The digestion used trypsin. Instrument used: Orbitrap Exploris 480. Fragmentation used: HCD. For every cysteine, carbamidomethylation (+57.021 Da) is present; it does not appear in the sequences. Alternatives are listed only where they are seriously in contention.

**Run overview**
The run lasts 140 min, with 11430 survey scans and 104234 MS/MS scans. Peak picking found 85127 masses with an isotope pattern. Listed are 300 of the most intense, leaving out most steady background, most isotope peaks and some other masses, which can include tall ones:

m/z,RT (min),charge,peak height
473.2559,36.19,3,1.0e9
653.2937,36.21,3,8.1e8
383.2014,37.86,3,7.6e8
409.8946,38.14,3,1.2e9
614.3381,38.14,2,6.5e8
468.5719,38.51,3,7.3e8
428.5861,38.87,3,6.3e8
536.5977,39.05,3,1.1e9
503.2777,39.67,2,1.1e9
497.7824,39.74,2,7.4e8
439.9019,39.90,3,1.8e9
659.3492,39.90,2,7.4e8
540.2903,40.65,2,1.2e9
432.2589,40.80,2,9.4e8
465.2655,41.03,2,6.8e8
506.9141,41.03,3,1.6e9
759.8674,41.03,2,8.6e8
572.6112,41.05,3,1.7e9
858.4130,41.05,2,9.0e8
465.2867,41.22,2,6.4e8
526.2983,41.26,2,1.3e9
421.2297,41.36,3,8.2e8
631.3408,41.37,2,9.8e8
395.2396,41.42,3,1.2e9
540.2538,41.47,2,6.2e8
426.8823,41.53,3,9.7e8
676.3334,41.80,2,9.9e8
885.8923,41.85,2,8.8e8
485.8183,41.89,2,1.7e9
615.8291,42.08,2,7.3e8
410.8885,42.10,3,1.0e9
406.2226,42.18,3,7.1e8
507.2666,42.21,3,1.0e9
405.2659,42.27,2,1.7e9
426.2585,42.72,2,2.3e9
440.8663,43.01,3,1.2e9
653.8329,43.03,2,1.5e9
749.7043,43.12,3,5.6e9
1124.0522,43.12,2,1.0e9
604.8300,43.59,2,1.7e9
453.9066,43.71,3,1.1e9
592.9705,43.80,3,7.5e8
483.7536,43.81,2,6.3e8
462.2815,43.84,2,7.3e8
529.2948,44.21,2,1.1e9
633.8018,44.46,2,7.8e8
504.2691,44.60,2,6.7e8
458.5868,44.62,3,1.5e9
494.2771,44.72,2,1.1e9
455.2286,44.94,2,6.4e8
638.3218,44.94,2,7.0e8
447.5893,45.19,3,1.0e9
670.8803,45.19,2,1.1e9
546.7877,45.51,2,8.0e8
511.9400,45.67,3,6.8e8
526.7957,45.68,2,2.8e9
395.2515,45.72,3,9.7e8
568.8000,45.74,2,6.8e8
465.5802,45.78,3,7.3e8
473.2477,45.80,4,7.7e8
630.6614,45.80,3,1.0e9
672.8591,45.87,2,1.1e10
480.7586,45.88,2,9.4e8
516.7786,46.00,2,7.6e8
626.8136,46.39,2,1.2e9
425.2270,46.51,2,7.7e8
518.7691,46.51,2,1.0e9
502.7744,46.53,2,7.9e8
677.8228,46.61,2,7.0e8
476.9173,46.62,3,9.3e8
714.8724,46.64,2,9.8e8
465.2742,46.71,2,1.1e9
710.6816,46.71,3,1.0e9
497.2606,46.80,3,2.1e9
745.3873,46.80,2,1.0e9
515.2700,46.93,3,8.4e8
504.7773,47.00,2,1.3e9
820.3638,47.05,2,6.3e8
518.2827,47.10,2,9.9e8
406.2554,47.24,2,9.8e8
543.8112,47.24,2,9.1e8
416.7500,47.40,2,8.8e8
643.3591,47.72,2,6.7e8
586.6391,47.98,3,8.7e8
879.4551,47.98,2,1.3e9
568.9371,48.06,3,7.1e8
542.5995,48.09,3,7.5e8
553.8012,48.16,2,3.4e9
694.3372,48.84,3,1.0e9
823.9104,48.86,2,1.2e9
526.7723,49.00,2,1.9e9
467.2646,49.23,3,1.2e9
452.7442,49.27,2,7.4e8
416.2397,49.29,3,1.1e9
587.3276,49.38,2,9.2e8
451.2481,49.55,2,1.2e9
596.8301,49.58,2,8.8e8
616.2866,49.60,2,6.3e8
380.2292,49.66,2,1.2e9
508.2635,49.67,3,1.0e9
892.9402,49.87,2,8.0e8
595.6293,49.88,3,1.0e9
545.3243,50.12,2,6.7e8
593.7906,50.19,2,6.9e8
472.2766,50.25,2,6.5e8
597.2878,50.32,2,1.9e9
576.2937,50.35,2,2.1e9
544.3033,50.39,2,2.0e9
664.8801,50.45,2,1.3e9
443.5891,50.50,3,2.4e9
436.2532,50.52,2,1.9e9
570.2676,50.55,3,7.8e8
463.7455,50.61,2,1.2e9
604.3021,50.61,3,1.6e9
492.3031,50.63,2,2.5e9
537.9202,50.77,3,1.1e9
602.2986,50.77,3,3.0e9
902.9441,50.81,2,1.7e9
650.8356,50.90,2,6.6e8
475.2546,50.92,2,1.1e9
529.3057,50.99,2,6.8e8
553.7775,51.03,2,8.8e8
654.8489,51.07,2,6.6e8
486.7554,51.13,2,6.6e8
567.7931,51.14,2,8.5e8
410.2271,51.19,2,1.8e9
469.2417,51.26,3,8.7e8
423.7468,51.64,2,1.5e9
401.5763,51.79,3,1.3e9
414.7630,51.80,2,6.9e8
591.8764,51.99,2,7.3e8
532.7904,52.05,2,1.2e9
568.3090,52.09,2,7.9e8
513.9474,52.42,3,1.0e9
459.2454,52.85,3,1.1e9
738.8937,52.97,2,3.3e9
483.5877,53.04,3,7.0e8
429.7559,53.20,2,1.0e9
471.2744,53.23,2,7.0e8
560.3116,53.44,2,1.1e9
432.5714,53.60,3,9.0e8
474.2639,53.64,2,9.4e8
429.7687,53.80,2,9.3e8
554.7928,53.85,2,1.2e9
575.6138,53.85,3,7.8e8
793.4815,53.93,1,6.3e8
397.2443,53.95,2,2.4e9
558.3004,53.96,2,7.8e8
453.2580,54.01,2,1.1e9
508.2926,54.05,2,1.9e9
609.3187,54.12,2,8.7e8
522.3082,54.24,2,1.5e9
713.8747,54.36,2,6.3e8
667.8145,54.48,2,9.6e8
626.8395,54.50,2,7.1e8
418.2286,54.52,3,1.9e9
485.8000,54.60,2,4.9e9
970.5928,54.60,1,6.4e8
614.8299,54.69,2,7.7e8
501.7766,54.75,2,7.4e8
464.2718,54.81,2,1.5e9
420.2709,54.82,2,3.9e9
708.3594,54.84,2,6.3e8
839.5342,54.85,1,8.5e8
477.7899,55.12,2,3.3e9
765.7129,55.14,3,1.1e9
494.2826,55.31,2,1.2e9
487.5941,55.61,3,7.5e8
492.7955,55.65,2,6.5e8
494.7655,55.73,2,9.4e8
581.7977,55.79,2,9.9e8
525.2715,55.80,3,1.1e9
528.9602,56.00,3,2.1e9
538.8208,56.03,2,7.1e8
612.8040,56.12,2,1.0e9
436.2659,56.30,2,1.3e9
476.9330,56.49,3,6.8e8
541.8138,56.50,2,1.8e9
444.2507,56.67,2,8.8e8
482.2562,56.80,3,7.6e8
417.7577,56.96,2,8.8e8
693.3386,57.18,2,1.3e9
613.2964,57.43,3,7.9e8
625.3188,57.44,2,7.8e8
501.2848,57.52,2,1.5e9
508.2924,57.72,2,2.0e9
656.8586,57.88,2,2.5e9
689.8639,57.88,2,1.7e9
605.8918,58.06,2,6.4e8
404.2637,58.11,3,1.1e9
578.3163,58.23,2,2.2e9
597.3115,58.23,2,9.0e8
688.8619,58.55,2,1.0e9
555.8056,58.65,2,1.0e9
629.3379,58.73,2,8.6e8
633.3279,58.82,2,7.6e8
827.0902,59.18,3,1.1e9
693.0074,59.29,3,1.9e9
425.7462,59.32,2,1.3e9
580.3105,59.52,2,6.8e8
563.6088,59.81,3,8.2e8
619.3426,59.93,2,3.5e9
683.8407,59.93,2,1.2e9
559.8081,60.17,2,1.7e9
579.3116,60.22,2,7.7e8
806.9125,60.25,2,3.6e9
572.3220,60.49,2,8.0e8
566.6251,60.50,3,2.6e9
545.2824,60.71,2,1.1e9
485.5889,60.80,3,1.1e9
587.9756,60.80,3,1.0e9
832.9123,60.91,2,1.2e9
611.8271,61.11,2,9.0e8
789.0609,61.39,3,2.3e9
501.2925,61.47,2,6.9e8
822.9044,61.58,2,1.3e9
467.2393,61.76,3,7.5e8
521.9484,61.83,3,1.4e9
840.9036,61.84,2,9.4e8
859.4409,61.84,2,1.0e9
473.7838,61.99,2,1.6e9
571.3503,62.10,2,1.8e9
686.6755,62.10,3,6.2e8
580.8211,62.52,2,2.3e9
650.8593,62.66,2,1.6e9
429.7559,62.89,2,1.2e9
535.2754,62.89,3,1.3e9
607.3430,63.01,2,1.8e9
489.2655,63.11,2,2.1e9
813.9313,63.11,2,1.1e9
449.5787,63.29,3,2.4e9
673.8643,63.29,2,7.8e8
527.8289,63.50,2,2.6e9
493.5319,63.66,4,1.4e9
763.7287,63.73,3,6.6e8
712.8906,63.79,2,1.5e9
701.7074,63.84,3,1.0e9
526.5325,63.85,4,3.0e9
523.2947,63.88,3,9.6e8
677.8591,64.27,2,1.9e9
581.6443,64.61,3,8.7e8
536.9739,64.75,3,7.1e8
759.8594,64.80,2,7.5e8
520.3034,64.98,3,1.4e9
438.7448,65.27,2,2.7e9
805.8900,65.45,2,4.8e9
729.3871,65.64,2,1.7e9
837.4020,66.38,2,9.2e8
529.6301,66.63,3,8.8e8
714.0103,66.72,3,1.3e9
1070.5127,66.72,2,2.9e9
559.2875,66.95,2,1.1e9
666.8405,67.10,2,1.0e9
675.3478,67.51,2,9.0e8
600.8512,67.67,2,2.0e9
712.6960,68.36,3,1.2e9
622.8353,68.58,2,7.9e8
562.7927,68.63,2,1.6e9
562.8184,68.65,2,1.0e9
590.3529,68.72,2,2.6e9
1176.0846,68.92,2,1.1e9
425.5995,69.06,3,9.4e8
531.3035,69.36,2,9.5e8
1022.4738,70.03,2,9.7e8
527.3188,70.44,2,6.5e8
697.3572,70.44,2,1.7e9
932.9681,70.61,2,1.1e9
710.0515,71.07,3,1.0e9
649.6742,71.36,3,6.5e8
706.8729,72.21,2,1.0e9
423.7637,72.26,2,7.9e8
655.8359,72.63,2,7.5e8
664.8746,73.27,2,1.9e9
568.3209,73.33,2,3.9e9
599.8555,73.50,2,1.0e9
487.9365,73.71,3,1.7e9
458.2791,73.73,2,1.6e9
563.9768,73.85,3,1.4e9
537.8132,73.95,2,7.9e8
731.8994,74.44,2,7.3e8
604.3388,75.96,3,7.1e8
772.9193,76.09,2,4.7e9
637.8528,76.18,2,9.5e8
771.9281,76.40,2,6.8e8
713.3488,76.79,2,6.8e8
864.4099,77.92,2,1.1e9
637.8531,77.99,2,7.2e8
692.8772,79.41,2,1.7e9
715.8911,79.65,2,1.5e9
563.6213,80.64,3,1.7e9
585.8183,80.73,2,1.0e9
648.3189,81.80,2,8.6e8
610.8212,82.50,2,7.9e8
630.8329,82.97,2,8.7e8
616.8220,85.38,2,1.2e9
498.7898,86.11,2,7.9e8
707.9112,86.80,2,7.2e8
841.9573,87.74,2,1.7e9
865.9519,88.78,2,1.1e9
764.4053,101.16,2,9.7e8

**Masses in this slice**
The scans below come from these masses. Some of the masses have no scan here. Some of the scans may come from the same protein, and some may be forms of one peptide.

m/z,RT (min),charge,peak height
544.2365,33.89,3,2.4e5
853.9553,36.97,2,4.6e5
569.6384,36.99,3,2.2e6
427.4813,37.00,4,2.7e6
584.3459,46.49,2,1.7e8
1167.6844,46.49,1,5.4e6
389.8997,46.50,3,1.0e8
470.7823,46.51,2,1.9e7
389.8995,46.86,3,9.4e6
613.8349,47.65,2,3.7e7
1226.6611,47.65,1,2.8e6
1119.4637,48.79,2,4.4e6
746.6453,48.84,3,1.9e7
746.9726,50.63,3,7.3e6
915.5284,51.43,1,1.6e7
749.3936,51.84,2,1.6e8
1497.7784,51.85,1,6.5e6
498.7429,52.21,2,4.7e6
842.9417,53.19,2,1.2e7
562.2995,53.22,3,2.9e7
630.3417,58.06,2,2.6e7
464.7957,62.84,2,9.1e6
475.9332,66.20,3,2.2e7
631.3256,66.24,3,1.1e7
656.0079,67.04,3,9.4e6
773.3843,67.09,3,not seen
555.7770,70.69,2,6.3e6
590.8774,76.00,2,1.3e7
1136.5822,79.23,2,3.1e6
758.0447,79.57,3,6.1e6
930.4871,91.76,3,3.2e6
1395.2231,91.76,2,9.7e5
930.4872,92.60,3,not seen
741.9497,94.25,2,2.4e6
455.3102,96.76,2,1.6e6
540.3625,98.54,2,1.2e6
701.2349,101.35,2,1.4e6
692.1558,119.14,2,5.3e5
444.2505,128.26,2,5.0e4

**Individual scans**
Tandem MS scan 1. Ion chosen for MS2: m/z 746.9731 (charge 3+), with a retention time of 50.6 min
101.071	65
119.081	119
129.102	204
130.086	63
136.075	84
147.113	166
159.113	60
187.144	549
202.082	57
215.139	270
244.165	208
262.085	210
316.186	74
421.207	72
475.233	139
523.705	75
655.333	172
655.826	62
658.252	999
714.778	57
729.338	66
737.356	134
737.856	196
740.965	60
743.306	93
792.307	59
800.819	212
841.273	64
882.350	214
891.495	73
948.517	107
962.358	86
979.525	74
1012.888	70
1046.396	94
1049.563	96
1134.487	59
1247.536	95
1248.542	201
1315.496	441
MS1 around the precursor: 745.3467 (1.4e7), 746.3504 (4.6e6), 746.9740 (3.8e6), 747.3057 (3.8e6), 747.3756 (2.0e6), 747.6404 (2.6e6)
Ranking:
  TLTCYN[Deamidated]GIPGDGCGHCPACK (0.90)
Marked peaks:
y12 2+: 658.25
a2: 187.14
y12: 1315.50
b2: 215.14
y16 2+: 882.35
y15 2+: 800.82
internal-TC: 262.09
y1-H2O: 129.10
y1: 147.11
y4: 475.23
y9: 1046.40
y14 2+: 743.31
y17 2+: 962.36
Y immonium: 136.08
y9 2+: 523.71
b3: 316.19
y18 2+: 1012.89
y1-NH3: 130.09
parent-H2O 3+: 740.97
y15-NH3 2+: 792.31

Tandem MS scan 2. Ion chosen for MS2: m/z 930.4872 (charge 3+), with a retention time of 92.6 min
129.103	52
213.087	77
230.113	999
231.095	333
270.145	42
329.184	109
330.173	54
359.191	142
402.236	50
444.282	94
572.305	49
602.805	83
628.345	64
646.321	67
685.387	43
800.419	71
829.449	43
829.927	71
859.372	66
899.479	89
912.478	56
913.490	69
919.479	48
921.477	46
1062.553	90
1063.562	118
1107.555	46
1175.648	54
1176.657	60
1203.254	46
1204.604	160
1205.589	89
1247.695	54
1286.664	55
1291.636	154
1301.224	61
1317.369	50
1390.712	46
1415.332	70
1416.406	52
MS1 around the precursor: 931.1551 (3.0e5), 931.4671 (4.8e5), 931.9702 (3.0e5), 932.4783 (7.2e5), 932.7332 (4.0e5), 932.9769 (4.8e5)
Ranking:
  SSLVNALTGQDTVIVSPTSGTTTDPVTK (0.90)
Marked peaks:
y12: 1204.60
y13: 1291.64
y4: 444.28
y12 2+: 602.81
y13 2+: 646.32
b13: 1286.66
y1-H2O: 129.10
b6: 572.31
y9: 919.48
y14: 1390.71
y11: 1107.56
b7: 685.39
b3-H2O: 270.15

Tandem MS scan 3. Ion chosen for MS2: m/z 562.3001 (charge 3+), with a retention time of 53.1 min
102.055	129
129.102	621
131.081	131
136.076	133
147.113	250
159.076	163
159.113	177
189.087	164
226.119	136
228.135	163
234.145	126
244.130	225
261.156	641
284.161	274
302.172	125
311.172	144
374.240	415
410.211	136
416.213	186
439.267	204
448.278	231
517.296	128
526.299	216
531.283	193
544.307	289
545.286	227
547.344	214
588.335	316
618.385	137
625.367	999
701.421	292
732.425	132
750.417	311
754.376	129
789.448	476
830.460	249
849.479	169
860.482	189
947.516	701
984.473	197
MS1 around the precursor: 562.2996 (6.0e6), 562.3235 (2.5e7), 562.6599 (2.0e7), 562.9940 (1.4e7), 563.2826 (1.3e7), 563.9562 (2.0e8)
Ranking:
  ADVRPNTTELAEQIK (0.90)
Marked peaks:
y1-H2O: 129.10
y5: 588.34
y6: 701.42
y1: 147.11
y7: 830.46
b9: 984.47
a2: 159.08
b7: 754.38
E immonium: 102.06
y4: 517.30
Probable second peptide in the scan: SVKPNVISAGNAVTLSK (3+, m/z 562.32): y2 234.15, y4 448.28, b5 526.30, y5 547.34, y6 618.39, b6 625.37, y7 732.43, y8 789.45, y9 860.48, y10 947.52

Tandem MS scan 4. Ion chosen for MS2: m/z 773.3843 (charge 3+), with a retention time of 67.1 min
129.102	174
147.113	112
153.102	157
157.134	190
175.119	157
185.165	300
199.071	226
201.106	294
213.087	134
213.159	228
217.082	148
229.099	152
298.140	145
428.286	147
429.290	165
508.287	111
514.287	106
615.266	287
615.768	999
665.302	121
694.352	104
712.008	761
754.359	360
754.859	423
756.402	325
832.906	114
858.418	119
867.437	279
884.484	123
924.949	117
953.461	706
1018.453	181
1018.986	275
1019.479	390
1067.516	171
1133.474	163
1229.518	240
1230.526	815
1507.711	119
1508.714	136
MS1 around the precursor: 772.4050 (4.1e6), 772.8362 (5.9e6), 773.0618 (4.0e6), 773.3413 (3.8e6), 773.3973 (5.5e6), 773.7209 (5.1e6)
Ranking: no confident match

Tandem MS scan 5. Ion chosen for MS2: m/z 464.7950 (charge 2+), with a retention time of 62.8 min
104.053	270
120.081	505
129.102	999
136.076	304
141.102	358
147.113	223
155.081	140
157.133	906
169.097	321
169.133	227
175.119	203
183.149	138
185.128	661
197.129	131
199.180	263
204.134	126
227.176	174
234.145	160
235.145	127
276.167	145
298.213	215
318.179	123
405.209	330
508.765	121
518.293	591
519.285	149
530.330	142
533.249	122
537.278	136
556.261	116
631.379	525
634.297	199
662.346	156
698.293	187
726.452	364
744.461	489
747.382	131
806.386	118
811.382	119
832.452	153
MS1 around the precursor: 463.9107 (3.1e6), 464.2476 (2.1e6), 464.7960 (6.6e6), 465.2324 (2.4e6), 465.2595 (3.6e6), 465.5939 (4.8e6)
Ranking:
  ALLLISNGK (0.99)
Marked peaks:
y1-H2O: 129.10
a2: 157.13
b2: 185.13
y5: 518.29
y6: 631.38
y7: 744.46
y7-H2O: 726.45
y4: 405.21
internal-LL-CO: 199.18
y1: 147.11
b3: 298.21
internal-LL: 227.18
y2: 204.13
y3: 318.18

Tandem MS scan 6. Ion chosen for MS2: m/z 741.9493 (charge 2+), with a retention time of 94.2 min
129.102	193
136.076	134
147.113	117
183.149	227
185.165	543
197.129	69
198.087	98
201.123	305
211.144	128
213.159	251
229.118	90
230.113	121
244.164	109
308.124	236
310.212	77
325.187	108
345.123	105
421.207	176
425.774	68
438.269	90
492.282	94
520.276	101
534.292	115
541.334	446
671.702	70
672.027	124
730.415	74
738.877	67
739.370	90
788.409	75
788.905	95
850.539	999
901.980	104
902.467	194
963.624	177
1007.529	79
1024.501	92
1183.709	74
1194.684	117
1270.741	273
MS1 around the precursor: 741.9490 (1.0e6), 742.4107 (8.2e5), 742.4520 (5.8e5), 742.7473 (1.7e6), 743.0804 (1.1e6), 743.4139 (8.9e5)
Ranking:
  LVSGYLPLVPVTPK (0.99)
Marked peaks:
y8: 850.54
a2: 185.17
y5: 541.33
internal-VT: 201.12
y12: 1270.74
b2: 213.16
internal-SGY: 308.12
internal-LP-CO: 183.15
y1-H2O: 129.10
y9: 963.62
internal-SGYL: 421.21
Y immonium: 136.08
internal-LP: 211.14
y1: 147.11
y2: 244.16
b5: 520.28
a5: 492.28
internal-PLV: 310.21
b7: 730.42
y11: 1183.71
internal-VP: 197.13
y8 2+: 425.77

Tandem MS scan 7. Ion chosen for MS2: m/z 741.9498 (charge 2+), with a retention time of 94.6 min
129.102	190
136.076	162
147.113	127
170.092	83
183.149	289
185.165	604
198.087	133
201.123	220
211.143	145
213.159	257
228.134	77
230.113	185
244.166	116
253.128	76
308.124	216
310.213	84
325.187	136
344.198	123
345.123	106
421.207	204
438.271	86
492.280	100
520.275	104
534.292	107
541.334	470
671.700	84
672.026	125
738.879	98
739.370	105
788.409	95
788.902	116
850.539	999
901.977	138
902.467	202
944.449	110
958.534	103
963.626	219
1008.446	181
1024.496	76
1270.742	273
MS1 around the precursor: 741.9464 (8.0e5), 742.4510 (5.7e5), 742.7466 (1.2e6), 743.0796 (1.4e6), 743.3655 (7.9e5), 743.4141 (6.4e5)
Same precursor as scan 6 and at about the same time. The peaks in common include that scan's b2, b5, y1, y2, y5, y8, y9 and y12.
Ranking:
  LVSGYLPLVPVTPK (0.90)
Marked peaks:
y8: 850.54
a2: 185.17
y5: 541.33
internal-LP-CO: 183.15
y12: 1270.74
b2: 213.16
internal-VT: 201.12
y9: 963.63
internal-SGY: 308.12
internal-SGYL: 421.21
y1-H2O: 129.10
Y immonium: 136.08
internal-LP: 211.14
y1: 147.11
y2: 244.17
b5: 520.28
a5: 492.28
internal-PLV: 310.21

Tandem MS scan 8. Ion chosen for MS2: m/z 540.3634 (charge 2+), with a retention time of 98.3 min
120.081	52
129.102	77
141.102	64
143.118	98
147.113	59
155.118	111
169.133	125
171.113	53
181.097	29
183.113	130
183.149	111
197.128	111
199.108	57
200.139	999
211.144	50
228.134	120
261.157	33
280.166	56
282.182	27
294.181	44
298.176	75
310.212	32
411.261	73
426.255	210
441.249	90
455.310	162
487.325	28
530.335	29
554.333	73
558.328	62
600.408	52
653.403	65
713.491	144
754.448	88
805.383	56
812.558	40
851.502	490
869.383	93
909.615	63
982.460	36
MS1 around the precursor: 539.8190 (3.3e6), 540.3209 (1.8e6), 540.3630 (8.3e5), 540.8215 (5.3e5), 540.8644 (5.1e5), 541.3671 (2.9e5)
Ranking:
  GIPVILLLNK (0.99)
Marked peaks:
y8 2+: 455.31
y6: 713.49
a2: 143.12
y1-H2O: 129.10
y8: 909.62
y1: 147.11
b2: 171.11
y5: 600.41
y7: 812.56
y2: 261.16
y4: 487.33
Probable second peptide in the scan: NIPTVLFFK (2+, m/z 539.82): b2 228.13, y2 294.18, y3 441.25, y4 554.33, y5 653.40, y6 754.45, y7 851.50

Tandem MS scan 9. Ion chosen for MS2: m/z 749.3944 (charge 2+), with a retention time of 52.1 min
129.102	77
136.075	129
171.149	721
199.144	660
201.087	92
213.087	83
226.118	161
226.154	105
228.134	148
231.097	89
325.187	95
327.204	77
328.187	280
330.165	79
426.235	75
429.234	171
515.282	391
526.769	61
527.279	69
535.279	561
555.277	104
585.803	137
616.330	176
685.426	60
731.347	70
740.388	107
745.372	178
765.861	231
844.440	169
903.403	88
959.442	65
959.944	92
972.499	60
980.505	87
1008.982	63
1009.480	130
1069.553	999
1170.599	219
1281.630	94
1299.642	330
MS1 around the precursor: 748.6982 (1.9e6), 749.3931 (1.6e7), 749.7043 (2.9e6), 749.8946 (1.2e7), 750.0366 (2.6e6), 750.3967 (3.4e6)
Ranking:
  VVETPQVETPKAEA (0.99)
Marked peaks:
y10: 1069.55
a2: 171.15
b2: 199.14
y10 2+: 535.28
y5: 515.28
y12: 1299.64
b3: 328.19
y11: 1170.60
y7: 745.37
y6: 616.33
b4: 429.23
y8: 844.44
internal-PQ: 226.12
internal-QV: 228.13
y11 2+: 585.80
parent-H2O 2+: 740.39
internal-PK: 226.15
internal-PQVET: 555.28
internal-PQV: 325.19
y12-H2O: 1281.63
y2-H2O: 201.09
internal-ET: 231.10
internal-ET-H2O: 213.09
internal-VET: 330.17
internal-TPK: 327.20
internal-TPQV: 426.24
y10-NH3 2+: 526.77
y9: 972.50

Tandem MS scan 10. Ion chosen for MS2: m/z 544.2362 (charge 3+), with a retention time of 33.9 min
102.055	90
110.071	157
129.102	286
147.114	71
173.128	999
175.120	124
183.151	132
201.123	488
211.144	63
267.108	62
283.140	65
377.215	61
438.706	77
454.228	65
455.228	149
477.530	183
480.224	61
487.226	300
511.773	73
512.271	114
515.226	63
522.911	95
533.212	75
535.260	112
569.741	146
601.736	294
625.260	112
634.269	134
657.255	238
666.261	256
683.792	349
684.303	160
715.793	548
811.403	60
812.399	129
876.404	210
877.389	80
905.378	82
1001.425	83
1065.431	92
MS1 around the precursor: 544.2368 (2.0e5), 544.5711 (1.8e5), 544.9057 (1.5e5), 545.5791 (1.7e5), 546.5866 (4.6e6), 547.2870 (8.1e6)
Ranking:
  SLVEHCHEM[Oxidation]DTTR (0.99)
Marked peaks:
a2: 173.13
y11 2+: 715.79
b2: 201.12
y11-CH4SO 2+: 683.79
y9 2+: 601.74
y10 2+: 666.26
y10-H2O 2+: 657.26
y11 3+: 477.53
H immonium: 110.07
y9-CH4SO 2+: 569.74
y1: 175.12
E immonium: 102.06
y7: 905.38
y8 2+: 533.21
y12 3+: 515.23
internal-EH: 267.11
y3: 377.22

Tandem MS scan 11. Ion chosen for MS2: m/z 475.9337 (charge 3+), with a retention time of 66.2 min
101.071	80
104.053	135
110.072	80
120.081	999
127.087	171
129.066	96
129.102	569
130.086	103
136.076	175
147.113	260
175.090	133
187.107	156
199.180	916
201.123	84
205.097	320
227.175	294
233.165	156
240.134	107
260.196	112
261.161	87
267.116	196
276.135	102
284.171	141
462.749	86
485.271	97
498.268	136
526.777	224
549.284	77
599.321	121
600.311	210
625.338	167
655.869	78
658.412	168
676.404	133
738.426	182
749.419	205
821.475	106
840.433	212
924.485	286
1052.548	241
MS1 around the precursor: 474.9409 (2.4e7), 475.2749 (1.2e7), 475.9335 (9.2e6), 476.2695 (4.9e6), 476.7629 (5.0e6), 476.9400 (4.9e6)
Ranking:
  ILFGAGELNNLHK (0.99)
Marked peaks:
F immonium: 120.08
a2: 199.18
y1-H2O: 129.10
internal-FG: 205.10
b2: 227.18
y8: 924.49
y1: 147.11
y10: 1052.55
y10 2+: 526.78
y11 2+: 600.31
y6: 738.43
y5: 625.34
internal-LF-CO: 233.17
y2: 284.17
y9 2+: 498.27
y1-NH3: 130.09
internal-FGA: 276.14
internal-GA: 129.07
internal-LF: 261.16
y8 2+: 462.75
H immonium: 110.07
internal-GA-CO: 101.07

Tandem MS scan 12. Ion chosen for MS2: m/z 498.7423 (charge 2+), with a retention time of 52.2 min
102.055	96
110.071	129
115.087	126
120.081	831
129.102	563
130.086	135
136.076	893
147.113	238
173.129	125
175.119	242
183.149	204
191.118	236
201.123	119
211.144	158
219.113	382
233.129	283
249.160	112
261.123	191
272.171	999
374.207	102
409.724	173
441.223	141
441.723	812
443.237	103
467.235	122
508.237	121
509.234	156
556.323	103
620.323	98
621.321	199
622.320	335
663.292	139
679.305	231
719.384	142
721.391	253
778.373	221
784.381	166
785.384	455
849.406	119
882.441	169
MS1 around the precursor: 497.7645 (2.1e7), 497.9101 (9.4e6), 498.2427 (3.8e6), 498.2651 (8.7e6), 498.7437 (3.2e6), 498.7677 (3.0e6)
Ranking:
  FAVYEDPR (0.99)
Marked peaks:
y2: 272.17
Y immonium: 136.08
F immonium: 120.08
b2: 219.11
y1: 175.12
a2: 191.12
y5: 679.31
y6: 778.37
y7: 849.41
E immonium: 102.06

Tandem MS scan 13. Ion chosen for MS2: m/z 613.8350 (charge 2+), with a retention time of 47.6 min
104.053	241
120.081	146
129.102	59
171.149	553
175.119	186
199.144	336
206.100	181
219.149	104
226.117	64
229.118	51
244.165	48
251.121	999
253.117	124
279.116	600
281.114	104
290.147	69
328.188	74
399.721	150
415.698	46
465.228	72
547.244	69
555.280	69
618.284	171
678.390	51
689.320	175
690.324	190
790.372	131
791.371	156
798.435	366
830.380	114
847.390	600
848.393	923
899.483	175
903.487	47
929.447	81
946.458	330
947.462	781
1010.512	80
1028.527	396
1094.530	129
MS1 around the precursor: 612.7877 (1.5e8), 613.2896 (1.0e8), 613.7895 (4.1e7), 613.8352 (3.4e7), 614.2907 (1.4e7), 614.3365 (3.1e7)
Relative to scan 9, this peptide measures about 271.12 Da lighter. Recurring here: that scan's b2 and b3. Moved by the same mass, divided by the ion's charge: scan 9's y5 to 244.17 (y2 here), y10 to 798.44 (y7 here), y10 2+ to 399.72 (y7 2+ here), y11 to 899.48 (y8 here), y12 to 1028.53 (y9 here).
Ranking:
  VVETPQVETPK (0.90)
Marked peaks:
a2: 171.15
y9: 1028.53
y7: 798.44
b2: 199.14
y8: 899.48
y7 2+: 399.72
y9-H2O: 1010.51
b3: 328.19
internal-PQVET: 555.28
y1-H2O: 129.10
y2: 244.17
Probable second peptide in the scan: MFVGTAAQEDR (2+, m/z 612.79): y1 175.12, b2 279.12, y2 290.15, y4 547.24, y5 618.28, y6 689.32, y7 790.37, y8 847.39, y9 946.46

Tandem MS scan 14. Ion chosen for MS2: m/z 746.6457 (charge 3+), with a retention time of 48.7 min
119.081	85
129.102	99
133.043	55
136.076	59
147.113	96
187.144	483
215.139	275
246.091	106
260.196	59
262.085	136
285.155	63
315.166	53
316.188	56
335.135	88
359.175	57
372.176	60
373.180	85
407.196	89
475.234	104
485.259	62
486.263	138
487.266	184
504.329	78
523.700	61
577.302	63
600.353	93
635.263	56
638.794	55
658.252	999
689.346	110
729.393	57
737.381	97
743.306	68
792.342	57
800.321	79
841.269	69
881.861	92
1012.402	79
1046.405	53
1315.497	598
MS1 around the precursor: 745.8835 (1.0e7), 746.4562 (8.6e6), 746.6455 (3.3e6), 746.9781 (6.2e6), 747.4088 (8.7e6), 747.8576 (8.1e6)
Relative to scan 1, the neutral mass is about 0.98 Da lighter. Shared peaks include that scan's b3, y1, y4, y9, y9 2+, y12, y12 2+ and y14 2+. Moved by the same mass, divided by the ion's charge: scan 1's y15 2+ to 800.32, y16 2+ to 881.86, y18 2+ to 1012.40.
Ranking:
  TLTCYNGIPGDGCGHCPACK (0.99)
Marked peaks:
y12 2+: 658.25
y12: 1315.50
a2: 187.14
b2: 215.14
internal-TC: 262.09
y4: 475.23
y1-H2O: 129.10
y1: 147.11
y16 2+: 881.86
internal-YNG: 335.14
y15 2+: 800.32
y18 2+: 1012.40
y14 2+: 743.31
internal-NGI: 285.16
y9 2+: 523.70
Y immonium: 136.08
b7-H2O: 792.34
b3: 316.19
y5: 635.26
C(cam) immonium: 133.04
y9: 1046.41

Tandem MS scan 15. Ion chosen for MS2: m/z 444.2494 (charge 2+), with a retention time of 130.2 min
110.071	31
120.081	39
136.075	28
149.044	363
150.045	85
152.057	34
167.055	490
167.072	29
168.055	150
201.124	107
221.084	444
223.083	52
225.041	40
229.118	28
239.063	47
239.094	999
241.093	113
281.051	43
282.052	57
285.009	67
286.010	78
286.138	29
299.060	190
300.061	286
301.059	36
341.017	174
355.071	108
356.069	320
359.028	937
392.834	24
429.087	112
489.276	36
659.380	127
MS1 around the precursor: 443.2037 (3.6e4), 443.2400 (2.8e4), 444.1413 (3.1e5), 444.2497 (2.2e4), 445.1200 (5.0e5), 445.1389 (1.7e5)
Ranking: no peptide assigned

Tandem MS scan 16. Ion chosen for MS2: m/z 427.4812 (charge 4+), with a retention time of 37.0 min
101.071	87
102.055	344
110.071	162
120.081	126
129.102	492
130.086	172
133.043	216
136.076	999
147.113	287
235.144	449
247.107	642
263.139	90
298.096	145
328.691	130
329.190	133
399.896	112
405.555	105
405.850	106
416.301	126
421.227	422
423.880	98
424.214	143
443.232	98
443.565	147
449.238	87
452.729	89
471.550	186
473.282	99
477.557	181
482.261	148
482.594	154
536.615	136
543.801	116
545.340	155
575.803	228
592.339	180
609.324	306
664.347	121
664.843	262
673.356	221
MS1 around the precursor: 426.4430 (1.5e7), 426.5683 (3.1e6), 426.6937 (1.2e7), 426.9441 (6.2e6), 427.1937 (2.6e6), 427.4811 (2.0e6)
Ranking:
  VYVQCVNKDKGAVAR (0.90)
Marked peaks:
Y immonium: 136.08
a2: 235.14
y11 2+: 609.32
y12-NH3 2+: 664.84
y12 2+: 673.36
C(cam) immonium: 133.04
y13 3+ isotope: 482.59
y13 3+: 482.26
y14 3+: 536.62
y12-H2O 2+: 664.35
y5: 473.28
b2: 263.14
Q immonium: 101.07
y12 3+: 449.24

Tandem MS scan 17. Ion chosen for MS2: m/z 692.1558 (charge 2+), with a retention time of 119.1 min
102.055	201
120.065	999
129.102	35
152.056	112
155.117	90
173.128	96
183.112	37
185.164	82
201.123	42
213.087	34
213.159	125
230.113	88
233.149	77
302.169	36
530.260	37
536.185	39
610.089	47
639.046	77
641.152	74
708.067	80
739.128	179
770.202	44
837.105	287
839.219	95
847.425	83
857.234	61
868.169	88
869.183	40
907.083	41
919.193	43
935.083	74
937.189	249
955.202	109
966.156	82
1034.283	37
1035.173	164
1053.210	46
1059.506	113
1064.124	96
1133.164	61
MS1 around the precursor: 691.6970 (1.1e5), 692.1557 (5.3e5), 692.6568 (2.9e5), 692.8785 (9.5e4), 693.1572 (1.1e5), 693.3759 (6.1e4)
Ranking: unknown

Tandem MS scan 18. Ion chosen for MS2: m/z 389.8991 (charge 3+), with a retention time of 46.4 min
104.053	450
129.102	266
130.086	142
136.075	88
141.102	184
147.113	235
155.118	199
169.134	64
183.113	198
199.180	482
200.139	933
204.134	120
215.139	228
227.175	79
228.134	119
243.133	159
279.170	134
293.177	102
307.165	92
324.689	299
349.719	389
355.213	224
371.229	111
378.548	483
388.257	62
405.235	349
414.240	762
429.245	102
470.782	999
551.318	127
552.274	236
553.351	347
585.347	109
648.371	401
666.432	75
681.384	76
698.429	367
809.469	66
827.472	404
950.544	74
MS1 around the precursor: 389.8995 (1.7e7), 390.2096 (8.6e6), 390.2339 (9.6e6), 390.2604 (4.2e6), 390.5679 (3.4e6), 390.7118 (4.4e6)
Ranking:
  NIIEIRPQGK (0.99)
Marked peaks:
y8 2+: 470.78
a2: 200.14
y7 2+: 414.24
internal-II-CO: 199.18
y7: 827.47
y6 2+: 349.72
y6: 698.43
y7-H2O 2+: 405.24
y1-H2O: 129.10
y1: 147.11
internal-IE-CO: 215.14
internal-IE: 243.13
y1-NH3: 130.09
y2: 204.13
b2: 228.13
y5: 585.35
y5 2+: 293.18
y4: 429.25
internal-II: 227.18
y7-H2O: 809.47

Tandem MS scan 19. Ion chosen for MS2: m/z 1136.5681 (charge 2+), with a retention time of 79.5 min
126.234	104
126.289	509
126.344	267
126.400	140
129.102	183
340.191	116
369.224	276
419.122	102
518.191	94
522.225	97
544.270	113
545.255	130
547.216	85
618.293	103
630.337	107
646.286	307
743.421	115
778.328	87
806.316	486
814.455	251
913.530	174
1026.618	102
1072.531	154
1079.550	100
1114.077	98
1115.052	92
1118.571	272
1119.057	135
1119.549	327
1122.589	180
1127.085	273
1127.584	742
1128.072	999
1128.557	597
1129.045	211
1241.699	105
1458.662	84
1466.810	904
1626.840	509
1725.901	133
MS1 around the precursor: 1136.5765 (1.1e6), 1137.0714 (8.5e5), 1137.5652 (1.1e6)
Ranking:
  KCEEVCPQNTIVALNFPPR (0.99)
Marked peaks:
y13: 1466.81
y14: 1626.84
b6: 806.32
b5: 646.29
y3: 369.22
y7: 814.46
y8: 913.53
y15: 1725.90
y6: 743.42
y5: 630.34
y11: 1241.70
a5: 618.29
y9: 1026.62
internal-CEE: 419.12
internal-CEEV: 518.19
b4: 547.22
b12: 1458.66

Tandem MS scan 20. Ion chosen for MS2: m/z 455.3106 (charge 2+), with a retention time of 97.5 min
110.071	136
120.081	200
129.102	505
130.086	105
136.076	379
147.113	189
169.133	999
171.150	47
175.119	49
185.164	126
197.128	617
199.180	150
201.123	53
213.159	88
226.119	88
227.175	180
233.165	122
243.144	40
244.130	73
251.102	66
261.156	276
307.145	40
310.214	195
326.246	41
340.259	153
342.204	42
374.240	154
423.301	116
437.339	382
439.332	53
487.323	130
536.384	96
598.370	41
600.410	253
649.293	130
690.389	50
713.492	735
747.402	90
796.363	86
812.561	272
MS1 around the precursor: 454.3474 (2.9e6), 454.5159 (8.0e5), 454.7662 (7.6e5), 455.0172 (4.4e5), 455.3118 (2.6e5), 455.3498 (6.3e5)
Relative to scan 8, the neutral mass is about 170.11 Da lighter. Shared peaks include scan 8's y1, y2, y4, y5, y6 and y7.
Ranking:
  PVILLLNK (0.95)
Marked peaks:
a2: 169.13
y6: 713.49
b2: 197.13
y1-H2O: 129.10
y2: 261.16
y7: 812.56
y5: 600.41
b3: 310.21
y1: 147.11
internal-IL: 227.18
y3: 374.24
internal-ILL: 340.26
internal-IL-CO: 199.18
y4: 487.32
internal-VI-CO: 185.16
b4: 423.30
y1-NH3: 130.09
b5: 536.38
internal-VI: 213.16
y2-NH3: 244.13
internal-VIL: 326.25
y2-H2O: 243.14

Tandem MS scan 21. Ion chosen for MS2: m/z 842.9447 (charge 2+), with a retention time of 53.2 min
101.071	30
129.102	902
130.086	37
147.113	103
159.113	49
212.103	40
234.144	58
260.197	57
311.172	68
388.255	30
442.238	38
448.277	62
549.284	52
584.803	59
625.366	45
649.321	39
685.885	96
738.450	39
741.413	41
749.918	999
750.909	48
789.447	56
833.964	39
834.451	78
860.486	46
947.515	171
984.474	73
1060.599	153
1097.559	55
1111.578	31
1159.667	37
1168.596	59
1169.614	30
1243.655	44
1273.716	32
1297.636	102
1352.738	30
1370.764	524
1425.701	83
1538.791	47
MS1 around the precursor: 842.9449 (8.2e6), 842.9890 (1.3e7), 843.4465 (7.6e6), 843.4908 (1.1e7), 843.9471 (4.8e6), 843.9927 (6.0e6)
Ranking:
  ADVRPNTTELAEQIK (0.99)
Marked peaks:
y13 2+: 749.92
y1-H2O: 129.10
y1: 147.11
b12: 1297.64
b13: 1425.70
b9: 984.47
b11 2+: 584.80
b11: 1168.60
y2: 260.20
b10: 1097.56
b10 2+: 549.28
b14: 1538.79
y11: 1243.66
internal-PN: 212.10
b12 2+: 649.32
b4: 442.24
y1-NH3: 130.09
Q immonium: 101.07
y3: 388.26
Probable second peptide in the scan: SVKPNVISAGNAVTLSK (2+, m/z 842.98): y2 234.14, y4 448.28, b6 625.37, b7 738.45, y8 789.45, y9 860.49, y10 947.52, y11 1060.60, y12 1159.67, y13 1273.72, y14 1370.76

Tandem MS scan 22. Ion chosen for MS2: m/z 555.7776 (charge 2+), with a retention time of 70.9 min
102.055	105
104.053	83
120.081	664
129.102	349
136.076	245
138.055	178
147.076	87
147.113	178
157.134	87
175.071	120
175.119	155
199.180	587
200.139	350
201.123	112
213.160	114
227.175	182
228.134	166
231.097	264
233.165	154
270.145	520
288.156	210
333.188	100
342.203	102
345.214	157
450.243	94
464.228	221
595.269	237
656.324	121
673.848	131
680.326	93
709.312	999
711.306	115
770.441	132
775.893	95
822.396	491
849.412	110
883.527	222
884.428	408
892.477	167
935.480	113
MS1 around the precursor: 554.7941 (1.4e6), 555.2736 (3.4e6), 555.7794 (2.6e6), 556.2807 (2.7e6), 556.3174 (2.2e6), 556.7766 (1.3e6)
Ranking: no reliable match
Several fragments fit a peptide of similar m/z: SSLINMMTGR (2+, m/z 555.28): b2 175.07, y1 175.12, b3 288.16, y3 333.19, y4 464.23, y5 595.27, y6 709.31, y7 822.40, y8 935.48

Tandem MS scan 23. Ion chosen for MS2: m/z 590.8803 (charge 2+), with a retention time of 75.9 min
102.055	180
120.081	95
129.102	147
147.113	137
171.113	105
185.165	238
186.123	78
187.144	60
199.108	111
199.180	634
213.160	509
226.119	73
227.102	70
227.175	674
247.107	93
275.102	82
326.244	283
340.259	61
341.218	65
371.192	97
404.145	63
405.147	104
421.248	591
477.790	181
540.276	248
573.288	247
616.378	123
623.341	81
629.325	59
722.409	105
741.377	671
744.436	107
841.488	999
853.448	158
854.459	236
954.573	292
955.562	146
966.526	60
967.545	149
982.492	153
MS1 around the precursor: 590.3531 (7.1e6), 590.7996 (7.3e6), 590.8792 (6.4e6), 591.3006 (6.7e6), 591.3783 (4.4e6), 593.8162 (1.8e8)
Ranking:
  LILPQVQTIR (0.90)
Marked peaks:
y7: 841.49
b2: 227.18
a2: 199.18
y7 2+: 421.25
y8: 954.57
y8 2+: 477.79
y5: 616.38
y6: 744.44
internal-PQ: 226.12
b3: 340.26
Probable second peptide in the scan: TPEMVTDFIK (2+, m/z 590.80): y1 147.11, b2 199.11, y5 623.34, y6 722.41, y7 853.45, y8 982.49

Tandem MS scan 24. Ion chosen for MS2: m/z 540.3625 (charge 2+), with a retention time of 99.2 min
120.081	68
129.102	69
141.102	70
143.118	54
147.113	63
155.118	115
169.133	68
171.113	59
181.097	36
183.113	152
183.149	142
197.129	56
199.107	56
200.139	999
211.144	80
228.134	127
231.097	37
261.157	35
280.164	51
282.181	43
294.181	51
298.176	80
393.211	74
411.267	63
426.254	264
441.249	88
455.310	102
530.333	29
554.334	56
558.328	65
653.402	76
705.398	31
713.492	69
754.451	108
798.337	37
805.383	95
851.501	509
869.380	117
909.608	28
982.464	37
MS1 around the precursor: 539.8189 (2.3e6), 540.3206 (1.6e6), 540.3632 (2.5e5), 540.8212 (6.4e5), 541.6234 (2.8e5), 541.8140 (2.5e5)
The same precursor as scan 8. The peaks in common include that scan's b2, y1, y2, y6, y8 and y8 2+.
Ranking:
  GIPVILLLNK (0.90)
Marked peaks:
y8 2+: 455.31
y1-H2O: 129.10
y6: 713.49
y1: 147.11
b2: 171.11
a2: 143.12
y2: 261.16
y8: 909.61
Probable second peptide in the scan: NIPTVLFFK (2+, m/z 539.82): b2 228.13, y2 294.18, y3 441.25, y4 554.33, y5 653.40, y6 754.45, y7 851.50

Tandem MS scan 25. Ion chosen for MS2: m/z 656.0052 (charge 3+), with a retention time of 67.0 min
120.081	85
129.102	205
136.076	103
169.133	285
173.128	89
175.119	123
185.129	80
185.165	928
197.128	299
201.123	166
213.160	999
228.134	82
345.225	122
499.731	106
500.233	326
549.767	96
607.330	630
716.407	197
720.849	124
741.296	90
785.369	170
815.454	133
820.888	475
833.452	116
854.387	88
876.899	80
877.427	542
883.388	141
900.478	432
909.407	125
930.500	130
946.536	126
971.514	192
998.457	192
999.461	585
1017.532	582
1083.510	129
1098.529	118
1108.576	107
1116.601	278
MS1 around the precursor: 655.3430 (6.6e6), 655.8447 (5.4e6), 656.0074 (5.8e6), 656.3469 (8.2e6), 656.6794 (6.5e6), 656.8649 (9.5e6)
Ranking:
  VLIAEACTHAPLTEDIGR (0.99)
Marked peaks:
b2: 213.16
a2: 185.17
y16 2+: 877.43
y15 2+: 820.89
y8: 900.48
y9: 971.51
y14 2+: 785.37
y13 2+: 720.85
y1: 175.12
y3: 345.23
y10: 1108.58
internal-IA: 185.13
Probable second peptide in the scan: VPVSDVTQALAGR (2+, m/z 656.87): b2 197.13, y7 716.41, y9 930.50, y10 1017.53, y11 1116.60

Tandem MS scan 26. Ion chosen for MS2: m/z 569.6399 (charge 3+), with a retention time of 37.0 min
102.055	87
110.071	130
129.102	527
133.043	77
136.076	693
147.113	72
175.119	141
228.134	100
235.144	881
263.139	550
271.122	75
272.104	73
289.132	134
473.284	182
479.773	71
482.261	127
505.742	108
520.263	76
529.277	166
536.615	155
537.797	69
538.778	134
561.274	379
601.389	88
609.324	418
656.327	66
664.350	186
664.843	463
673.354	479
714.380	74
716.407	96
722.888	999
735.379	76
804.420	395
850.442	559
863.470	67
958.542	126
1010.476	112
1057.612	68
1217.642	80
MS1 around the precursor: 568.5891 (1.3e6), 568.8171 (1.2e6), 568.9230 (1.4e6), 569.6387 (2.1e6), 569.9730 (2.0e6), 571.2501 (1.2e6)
Same neutral mass as scan 16, at another charge and at about the same time. Shared peaks include that scan's b2, y5, y11 2+, y12 2+, y13 3+ and y14 3+.
Ranking:
  VYVQCVNKDKGAVAR (0.99)
Marked peaks:
y13 2+: 722.89
a2: 235.14
Y immonium: 136.08
b2: 263.14
y12 2+: 673.35
y12-NH3 2+: 664.84
y11 2+: 609.32
y14 2+: 804.42
y12-H2O 2+: 664.35
y5: 473.28
y14 3+: 536.62
y1: 175.12
y13 3+: 482.26
y9: 958.54
internal-VQ: 228.13
y7: 716.41
y11: 1217.64
C(cam) immonium: 133.04
y13-NH3 2+: 714.38
y9 2+: 479.77
y10: 1057.61

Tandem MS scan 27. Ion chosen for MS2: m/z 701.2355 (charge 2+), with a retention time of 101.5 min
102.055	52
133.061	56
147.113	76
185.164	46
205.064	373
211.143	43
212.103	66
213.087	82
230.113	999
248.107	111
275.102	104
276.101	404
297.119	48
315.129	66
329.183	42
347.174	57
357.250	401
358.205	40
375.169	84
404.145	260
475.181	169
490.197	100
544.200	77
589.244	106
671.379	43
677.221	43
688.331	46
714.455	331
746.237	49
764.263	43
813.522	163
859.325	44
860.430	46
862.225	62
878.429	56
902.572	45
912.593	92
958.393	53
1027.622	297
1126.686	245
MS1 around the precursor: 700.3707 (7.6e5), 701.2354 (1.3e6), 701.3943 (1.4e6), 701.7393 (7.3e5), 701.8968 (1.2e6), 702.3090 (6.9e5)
Ranking: unknown
Several fragments fit a peptide of similar m/z: M[Oxidation]GAVDVVPFIPIK (2+, m/z 701.39): y1 147.11, b2 205.06, b3 276.10, y3 357.25, b4 375.17, b5 490.20, b7 688.33, y6 714.46, y7 813.52, y8 912.59, y9 1027.62, y10 1126.69

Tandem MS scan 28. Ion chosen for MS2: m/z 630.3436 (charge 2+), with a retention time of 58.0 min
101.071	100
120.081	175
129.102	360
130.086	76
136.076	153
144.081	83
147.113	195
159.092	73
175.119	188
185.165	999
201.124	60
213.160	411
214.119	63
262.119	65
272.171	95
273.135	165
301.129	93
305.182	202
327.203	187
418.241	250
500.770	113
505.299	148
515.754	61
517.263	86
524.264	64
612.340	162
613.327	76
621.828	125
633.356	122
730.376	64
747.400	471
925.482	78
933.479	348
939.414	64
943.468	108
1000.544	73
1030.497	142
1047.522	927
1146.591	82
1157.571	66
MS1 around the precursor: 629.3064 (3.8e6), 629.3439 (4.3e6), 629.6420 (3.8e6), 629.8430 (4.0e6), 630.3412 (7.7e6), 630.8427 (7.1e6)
Ranking:
  LVNWNQSIGTK (0.99)
Marked peaks:
a2: 185.17
y9: 1047.52
y7: 747.40
b2: 213.16
y1-H2O: 129.10
y8: 933.48
y3: 305.18
y1: 147.11
b3: 327.20
internal-NW-CO: 273.14
y5: 505.30
y9-NH3: 1030.50
parent-NH3 2+: 621.83
y6: 633.36
Q immonium: 101.07
internal-NW: 301.13
y10: 1146.59
y1-NH3: 130.09
W immonium: 159.09
y9 2+: 524.26
y7-NH3: 730.38
internal-VN: 214.12
y9-NH3 2+: 515.75
internal-SI: 201.12

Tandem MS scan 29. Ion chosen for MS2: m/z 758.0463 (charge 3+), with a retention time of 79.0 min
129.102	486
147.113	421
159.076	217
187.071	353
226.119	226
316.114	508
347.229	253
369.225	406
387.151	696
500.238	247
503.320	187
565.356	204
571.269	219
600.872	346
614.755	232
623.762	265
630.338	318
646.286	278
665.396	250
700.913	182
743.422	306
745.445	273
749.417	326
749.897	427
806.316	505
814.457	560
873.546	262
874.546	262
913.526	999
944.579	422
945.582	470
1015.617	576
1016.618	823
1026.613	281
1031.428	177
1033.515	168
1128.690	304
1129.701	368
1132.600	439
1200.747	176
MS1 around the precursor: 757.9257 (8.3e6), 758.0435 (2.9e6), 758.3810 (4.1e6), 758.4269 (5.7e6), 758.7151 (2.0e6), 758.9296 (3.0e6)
Same neutral mass as scan 19, at another charge. Shared peaks include scan 19's b5, b6, y3, y5, y6, y7, y8 and y9.
Ranking:
  KCEEVCPQNTIVALNFPPR (0.99)
Marked peaks:
y8: 913.53
y7: 814.46
b6: 806.32
y3: 369.23
y5: 630.34
y6: 743.42
y9: 1026.61
b5: 646.29
b10 2+: 623.76
b10-H2O 2+: 614.76
b8: 1031.43
Probable second peptide in the scan: DAEALAAKLEGVSLK (2+, m/z 757.92): y1 147.11, b2 187.07, b3 316.11, y3 347.23, b4 387.15, b5 500.24, y5 503.32, b6 571.27, y7 745.45, y8 873.55, y9 944.58, y10 1015.62

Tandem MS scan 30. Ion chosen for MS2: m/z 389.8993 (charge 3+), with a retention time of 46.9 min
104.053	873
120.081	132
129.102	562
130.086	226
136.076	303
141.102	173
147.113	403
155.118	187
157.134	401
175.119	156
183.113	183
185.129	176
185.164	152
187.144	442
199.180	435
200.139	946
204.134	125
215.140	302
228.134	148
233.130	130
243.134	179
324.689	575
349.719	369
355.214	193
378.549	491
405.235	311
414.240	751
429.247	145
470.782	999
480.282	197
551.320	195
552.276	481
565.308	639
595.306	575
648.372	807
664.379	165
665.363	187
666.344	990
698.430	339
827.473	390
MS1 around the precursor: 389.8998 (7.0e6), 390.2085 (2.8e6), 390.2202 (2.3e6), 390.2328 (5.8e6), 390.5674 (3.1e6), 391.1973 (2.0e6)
The same precursor as scan 18 and at about the same time. Shared peaks include that scan's y1, y2, y4, y6, y6 2+, y7, y7 2+ and y8 2+.
Ranking:
  NIIEIRPQGK (0.99)
Marked peaks:
y8 2+: 470.78
a2: 200.14
y7 2+: 414.24
y1-H2O: 129.10
y1: 147.11
y7: 827.47
y6 2+: 349.72
y6: 698.43
y7-H2O 2+: 405.24
y1-NH3: 130.09
b2: 228.13
y4: 429.25
y2: 204.13

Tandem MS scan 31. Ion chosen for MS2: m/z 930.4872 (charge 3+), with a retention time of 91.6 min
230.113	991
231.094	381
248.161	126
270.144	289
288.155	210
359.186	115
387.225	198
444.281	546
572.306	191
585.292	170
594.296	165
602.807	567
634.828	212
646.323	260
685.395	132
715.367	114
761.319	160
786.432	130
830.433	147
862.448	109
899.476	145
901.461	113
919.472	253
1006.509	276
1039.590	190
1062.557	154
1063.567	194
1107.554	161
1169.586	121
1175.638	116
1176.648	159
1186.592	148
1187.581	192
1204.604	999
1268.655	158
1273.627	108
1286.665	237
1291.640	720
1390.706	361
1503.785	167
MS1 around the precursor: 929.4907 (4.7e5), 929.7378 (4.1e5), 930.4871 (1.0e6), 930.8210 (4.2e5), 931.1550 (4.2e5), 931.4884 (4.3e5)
The same precursor as scan 2. Shared peaks include that scan's y4, y9, y11, y12, y12 2+, y13, y13 2+ and y14.
Ranking:
  SSLVNALTGQDTVIVSPTSGTTTDPVTK (0.99)
Marked peaks:
y12: 1204.60
y13: 1291.64
y12 2+: 602.81
y4: 444.28
y14: 1390.71
b3-H2O: 270.14
y10: 1006.51
y13 2+: 646.32
y9: 919.47
b13: 1286.67
b3: 288.16
b4: 387.23
b12: 1187.58
b6: 572.31
y15: 1503.79
y12-NH3 2+: 594.30
y11: 1107.55
b13-H2O: 1268.66
y12-H2O: 1186.59
b7: 685.40
b8: 786.43
y2: 248.16
b12-H2O: 1169.59
y9-H2O: 901.46
y8: 862.45
y13-H2O: 1273.63

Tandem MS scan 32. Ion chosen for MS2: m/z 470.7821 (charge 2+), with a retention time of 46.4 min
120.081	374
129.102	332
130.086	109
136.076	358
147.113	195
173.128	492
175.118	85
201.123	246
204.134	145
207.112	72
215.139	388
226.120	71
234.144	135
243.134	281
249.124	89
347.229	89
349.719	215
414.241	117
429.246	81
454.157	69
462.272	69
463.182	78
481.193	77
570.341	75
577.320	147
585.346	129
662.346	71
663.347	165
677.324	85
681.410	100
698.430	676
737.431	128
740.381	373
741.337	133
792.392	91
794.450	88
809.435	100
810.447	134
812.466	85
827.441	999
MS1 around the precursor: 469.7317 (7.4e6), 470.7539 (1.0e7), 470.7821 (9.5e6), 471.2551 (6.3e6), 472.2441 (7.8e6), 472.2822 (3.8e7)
Against scan 18, this peptide measures about 227.13 Da lighter. The two peak together, so the shorter may have broken off the longer in the ion source. Shared peaks include scan 18's y1, y2, y4, y5, y6, y6 2+ and y7 2+.
Ranking:
  IEIRPQGK (0.99)
Marked peaks:
y6: 698.43
a2: 215.14
y1-H2O: 129.10
b2: 243.13
y6 2+: 349.72
y1: 147.11
y2: 204.13
y7-NH3: 810.45
y5: 585.35
b6: 737.43
y7 2+: 414.24
y1-NH3: 130.09
y6-NH3: 681.41
b7: 794.45
y4: 429.25
parent-NH3 2+: 462.27

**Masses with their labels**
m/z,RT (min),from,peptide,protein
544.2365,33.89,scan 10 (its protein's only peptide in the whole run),SLVEHCHEM[Oxidation]DTTR,Beta-glucuronidase (A0A415NBY8) (rests on one peptide)
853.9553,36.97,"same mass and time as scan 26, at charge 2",VYVQCVNKDKGAVAR,rnfB
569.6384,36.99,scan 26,VYVQCVNKDKGAVAR,rnfB
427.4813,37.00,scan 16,VYVQCVNKDKGAVAR,rnfB
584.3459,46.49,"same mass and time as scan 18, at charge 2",NIIEIRPQGK,rnfB
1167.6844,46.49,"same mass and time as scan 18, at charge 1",NIIEIRPQGK,rnfB
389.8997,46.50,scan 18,NIIEIRPQGK,rnfB
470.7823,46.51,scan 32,IEIRPQGK,rnfB
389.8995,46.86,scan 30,NIIEIRPQGK,rnfB
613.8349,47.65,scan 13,VVETPQVETPK,rnfB
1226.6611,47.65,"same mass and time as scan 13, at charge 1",VVETPQVETPK,rnfB
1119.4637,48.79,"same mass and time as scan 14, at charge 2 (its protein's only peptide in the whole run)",TLTCYNGIPGDGCGHCPACK,queC (rests on one peptide)
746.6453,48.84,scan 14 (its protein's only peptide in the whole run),TLTCYNGIPGDGCGHCPACK,queC (rests on one peptide)
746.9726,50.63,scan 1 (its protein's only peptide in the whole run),TLTCYN[Deamidated]GIPGDGCGHCPACK,queC (rests on one peptide)
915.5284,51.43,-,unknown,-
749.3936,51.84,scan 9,VVETPQVETPKAEA,rnfB
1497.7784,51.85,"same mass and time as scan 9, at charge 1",VVETPQVETPKAEA,rnfB
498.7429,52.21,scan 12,FAVYEDPR,rnfB
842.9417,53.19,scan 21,ADVRPNTTELAEQIK,hydF
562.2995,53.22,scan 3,ADVRPNTTELAEQIK,hydF
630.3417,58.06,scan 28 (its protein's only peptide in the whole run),LVNWNQSIGTK,DUF3332 domain-containing protein (A0A139KN33) (rests on one peptide)
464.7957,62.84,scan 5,ALLLISNGK,Iron-containing alcohol dehydrogenase (A0A415N0I6)
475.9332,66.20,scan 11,ILFGAGELNNLHK,Iron-containing alcohol dehydrogenase (A0A415N0I6)
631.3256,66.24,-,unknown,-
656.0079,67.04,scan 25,VLIAEACTHAPLTEDIGR,hydF
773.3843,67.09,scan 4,unknown,-
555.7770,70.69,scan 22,unknown,-
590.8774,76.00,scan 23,LILPQVQTIR,hydF
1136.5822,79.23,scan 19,KCEEVCPQNTIVALNFPPR,rnfB
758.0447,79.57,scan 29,KCEEVCPQNTIVALNFPPR,rnfB
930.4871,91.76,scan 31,SSLVNALTGQDTVIVSPTSGTTTDPVTK,hydF
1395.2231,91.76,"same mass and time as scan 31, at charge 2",SSLVNALTGQDTVIVSPTSGTTTDPVTK,hydF
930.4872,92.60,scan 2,SSLVNALTGQDTVIVSPTSGTTTDPVTK,hydF
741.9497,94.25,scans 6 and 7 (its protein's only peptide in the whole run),LVSGYLPLVPVTPK,ATP-grasp domain-containing protein (A0A6N2TIN1) (rests on one peptide)
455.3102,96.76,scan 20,PVILLLNK,hydF
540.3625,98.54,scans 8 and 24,GIPVILLLNK,hydF
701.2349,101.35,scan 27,unknown,-
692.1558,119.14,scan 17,unknown,-
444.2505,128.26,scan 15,unknown,-

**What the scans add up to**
- Scans 2, 3, 8, 20, 21, 23, 24, 25 and 31: 6 peptides of [FeFe] hydrogenase H-cluster maturation GTPase HydF (hydF, A0A415AJ09, Bacteroides intestinalis). These scans cover residues 23-50, 114-138, 202-211 and 295-312 of its 393 residues.
- Scans 5 and 11: 2 peptides of Iron-containing alcohol dehydrogenase (DWZ95_19045, A0A415N0I6, Bacteroides intestinalis). These scans cover residues 15-27 and 35-43 of its 393 residues.
- Scans 9, 12, 13, 16, 18, 19, 26, 29, 30 and 32: 7 peptides of Ion-translocating oxidoreductase complex subunit B (rnfB, A0A6N2SIC3, Bacteroides intestinalis). These scans cover residues 29-36, 186-195, 200-214, 255-273 and 311-324 of its 324 residues.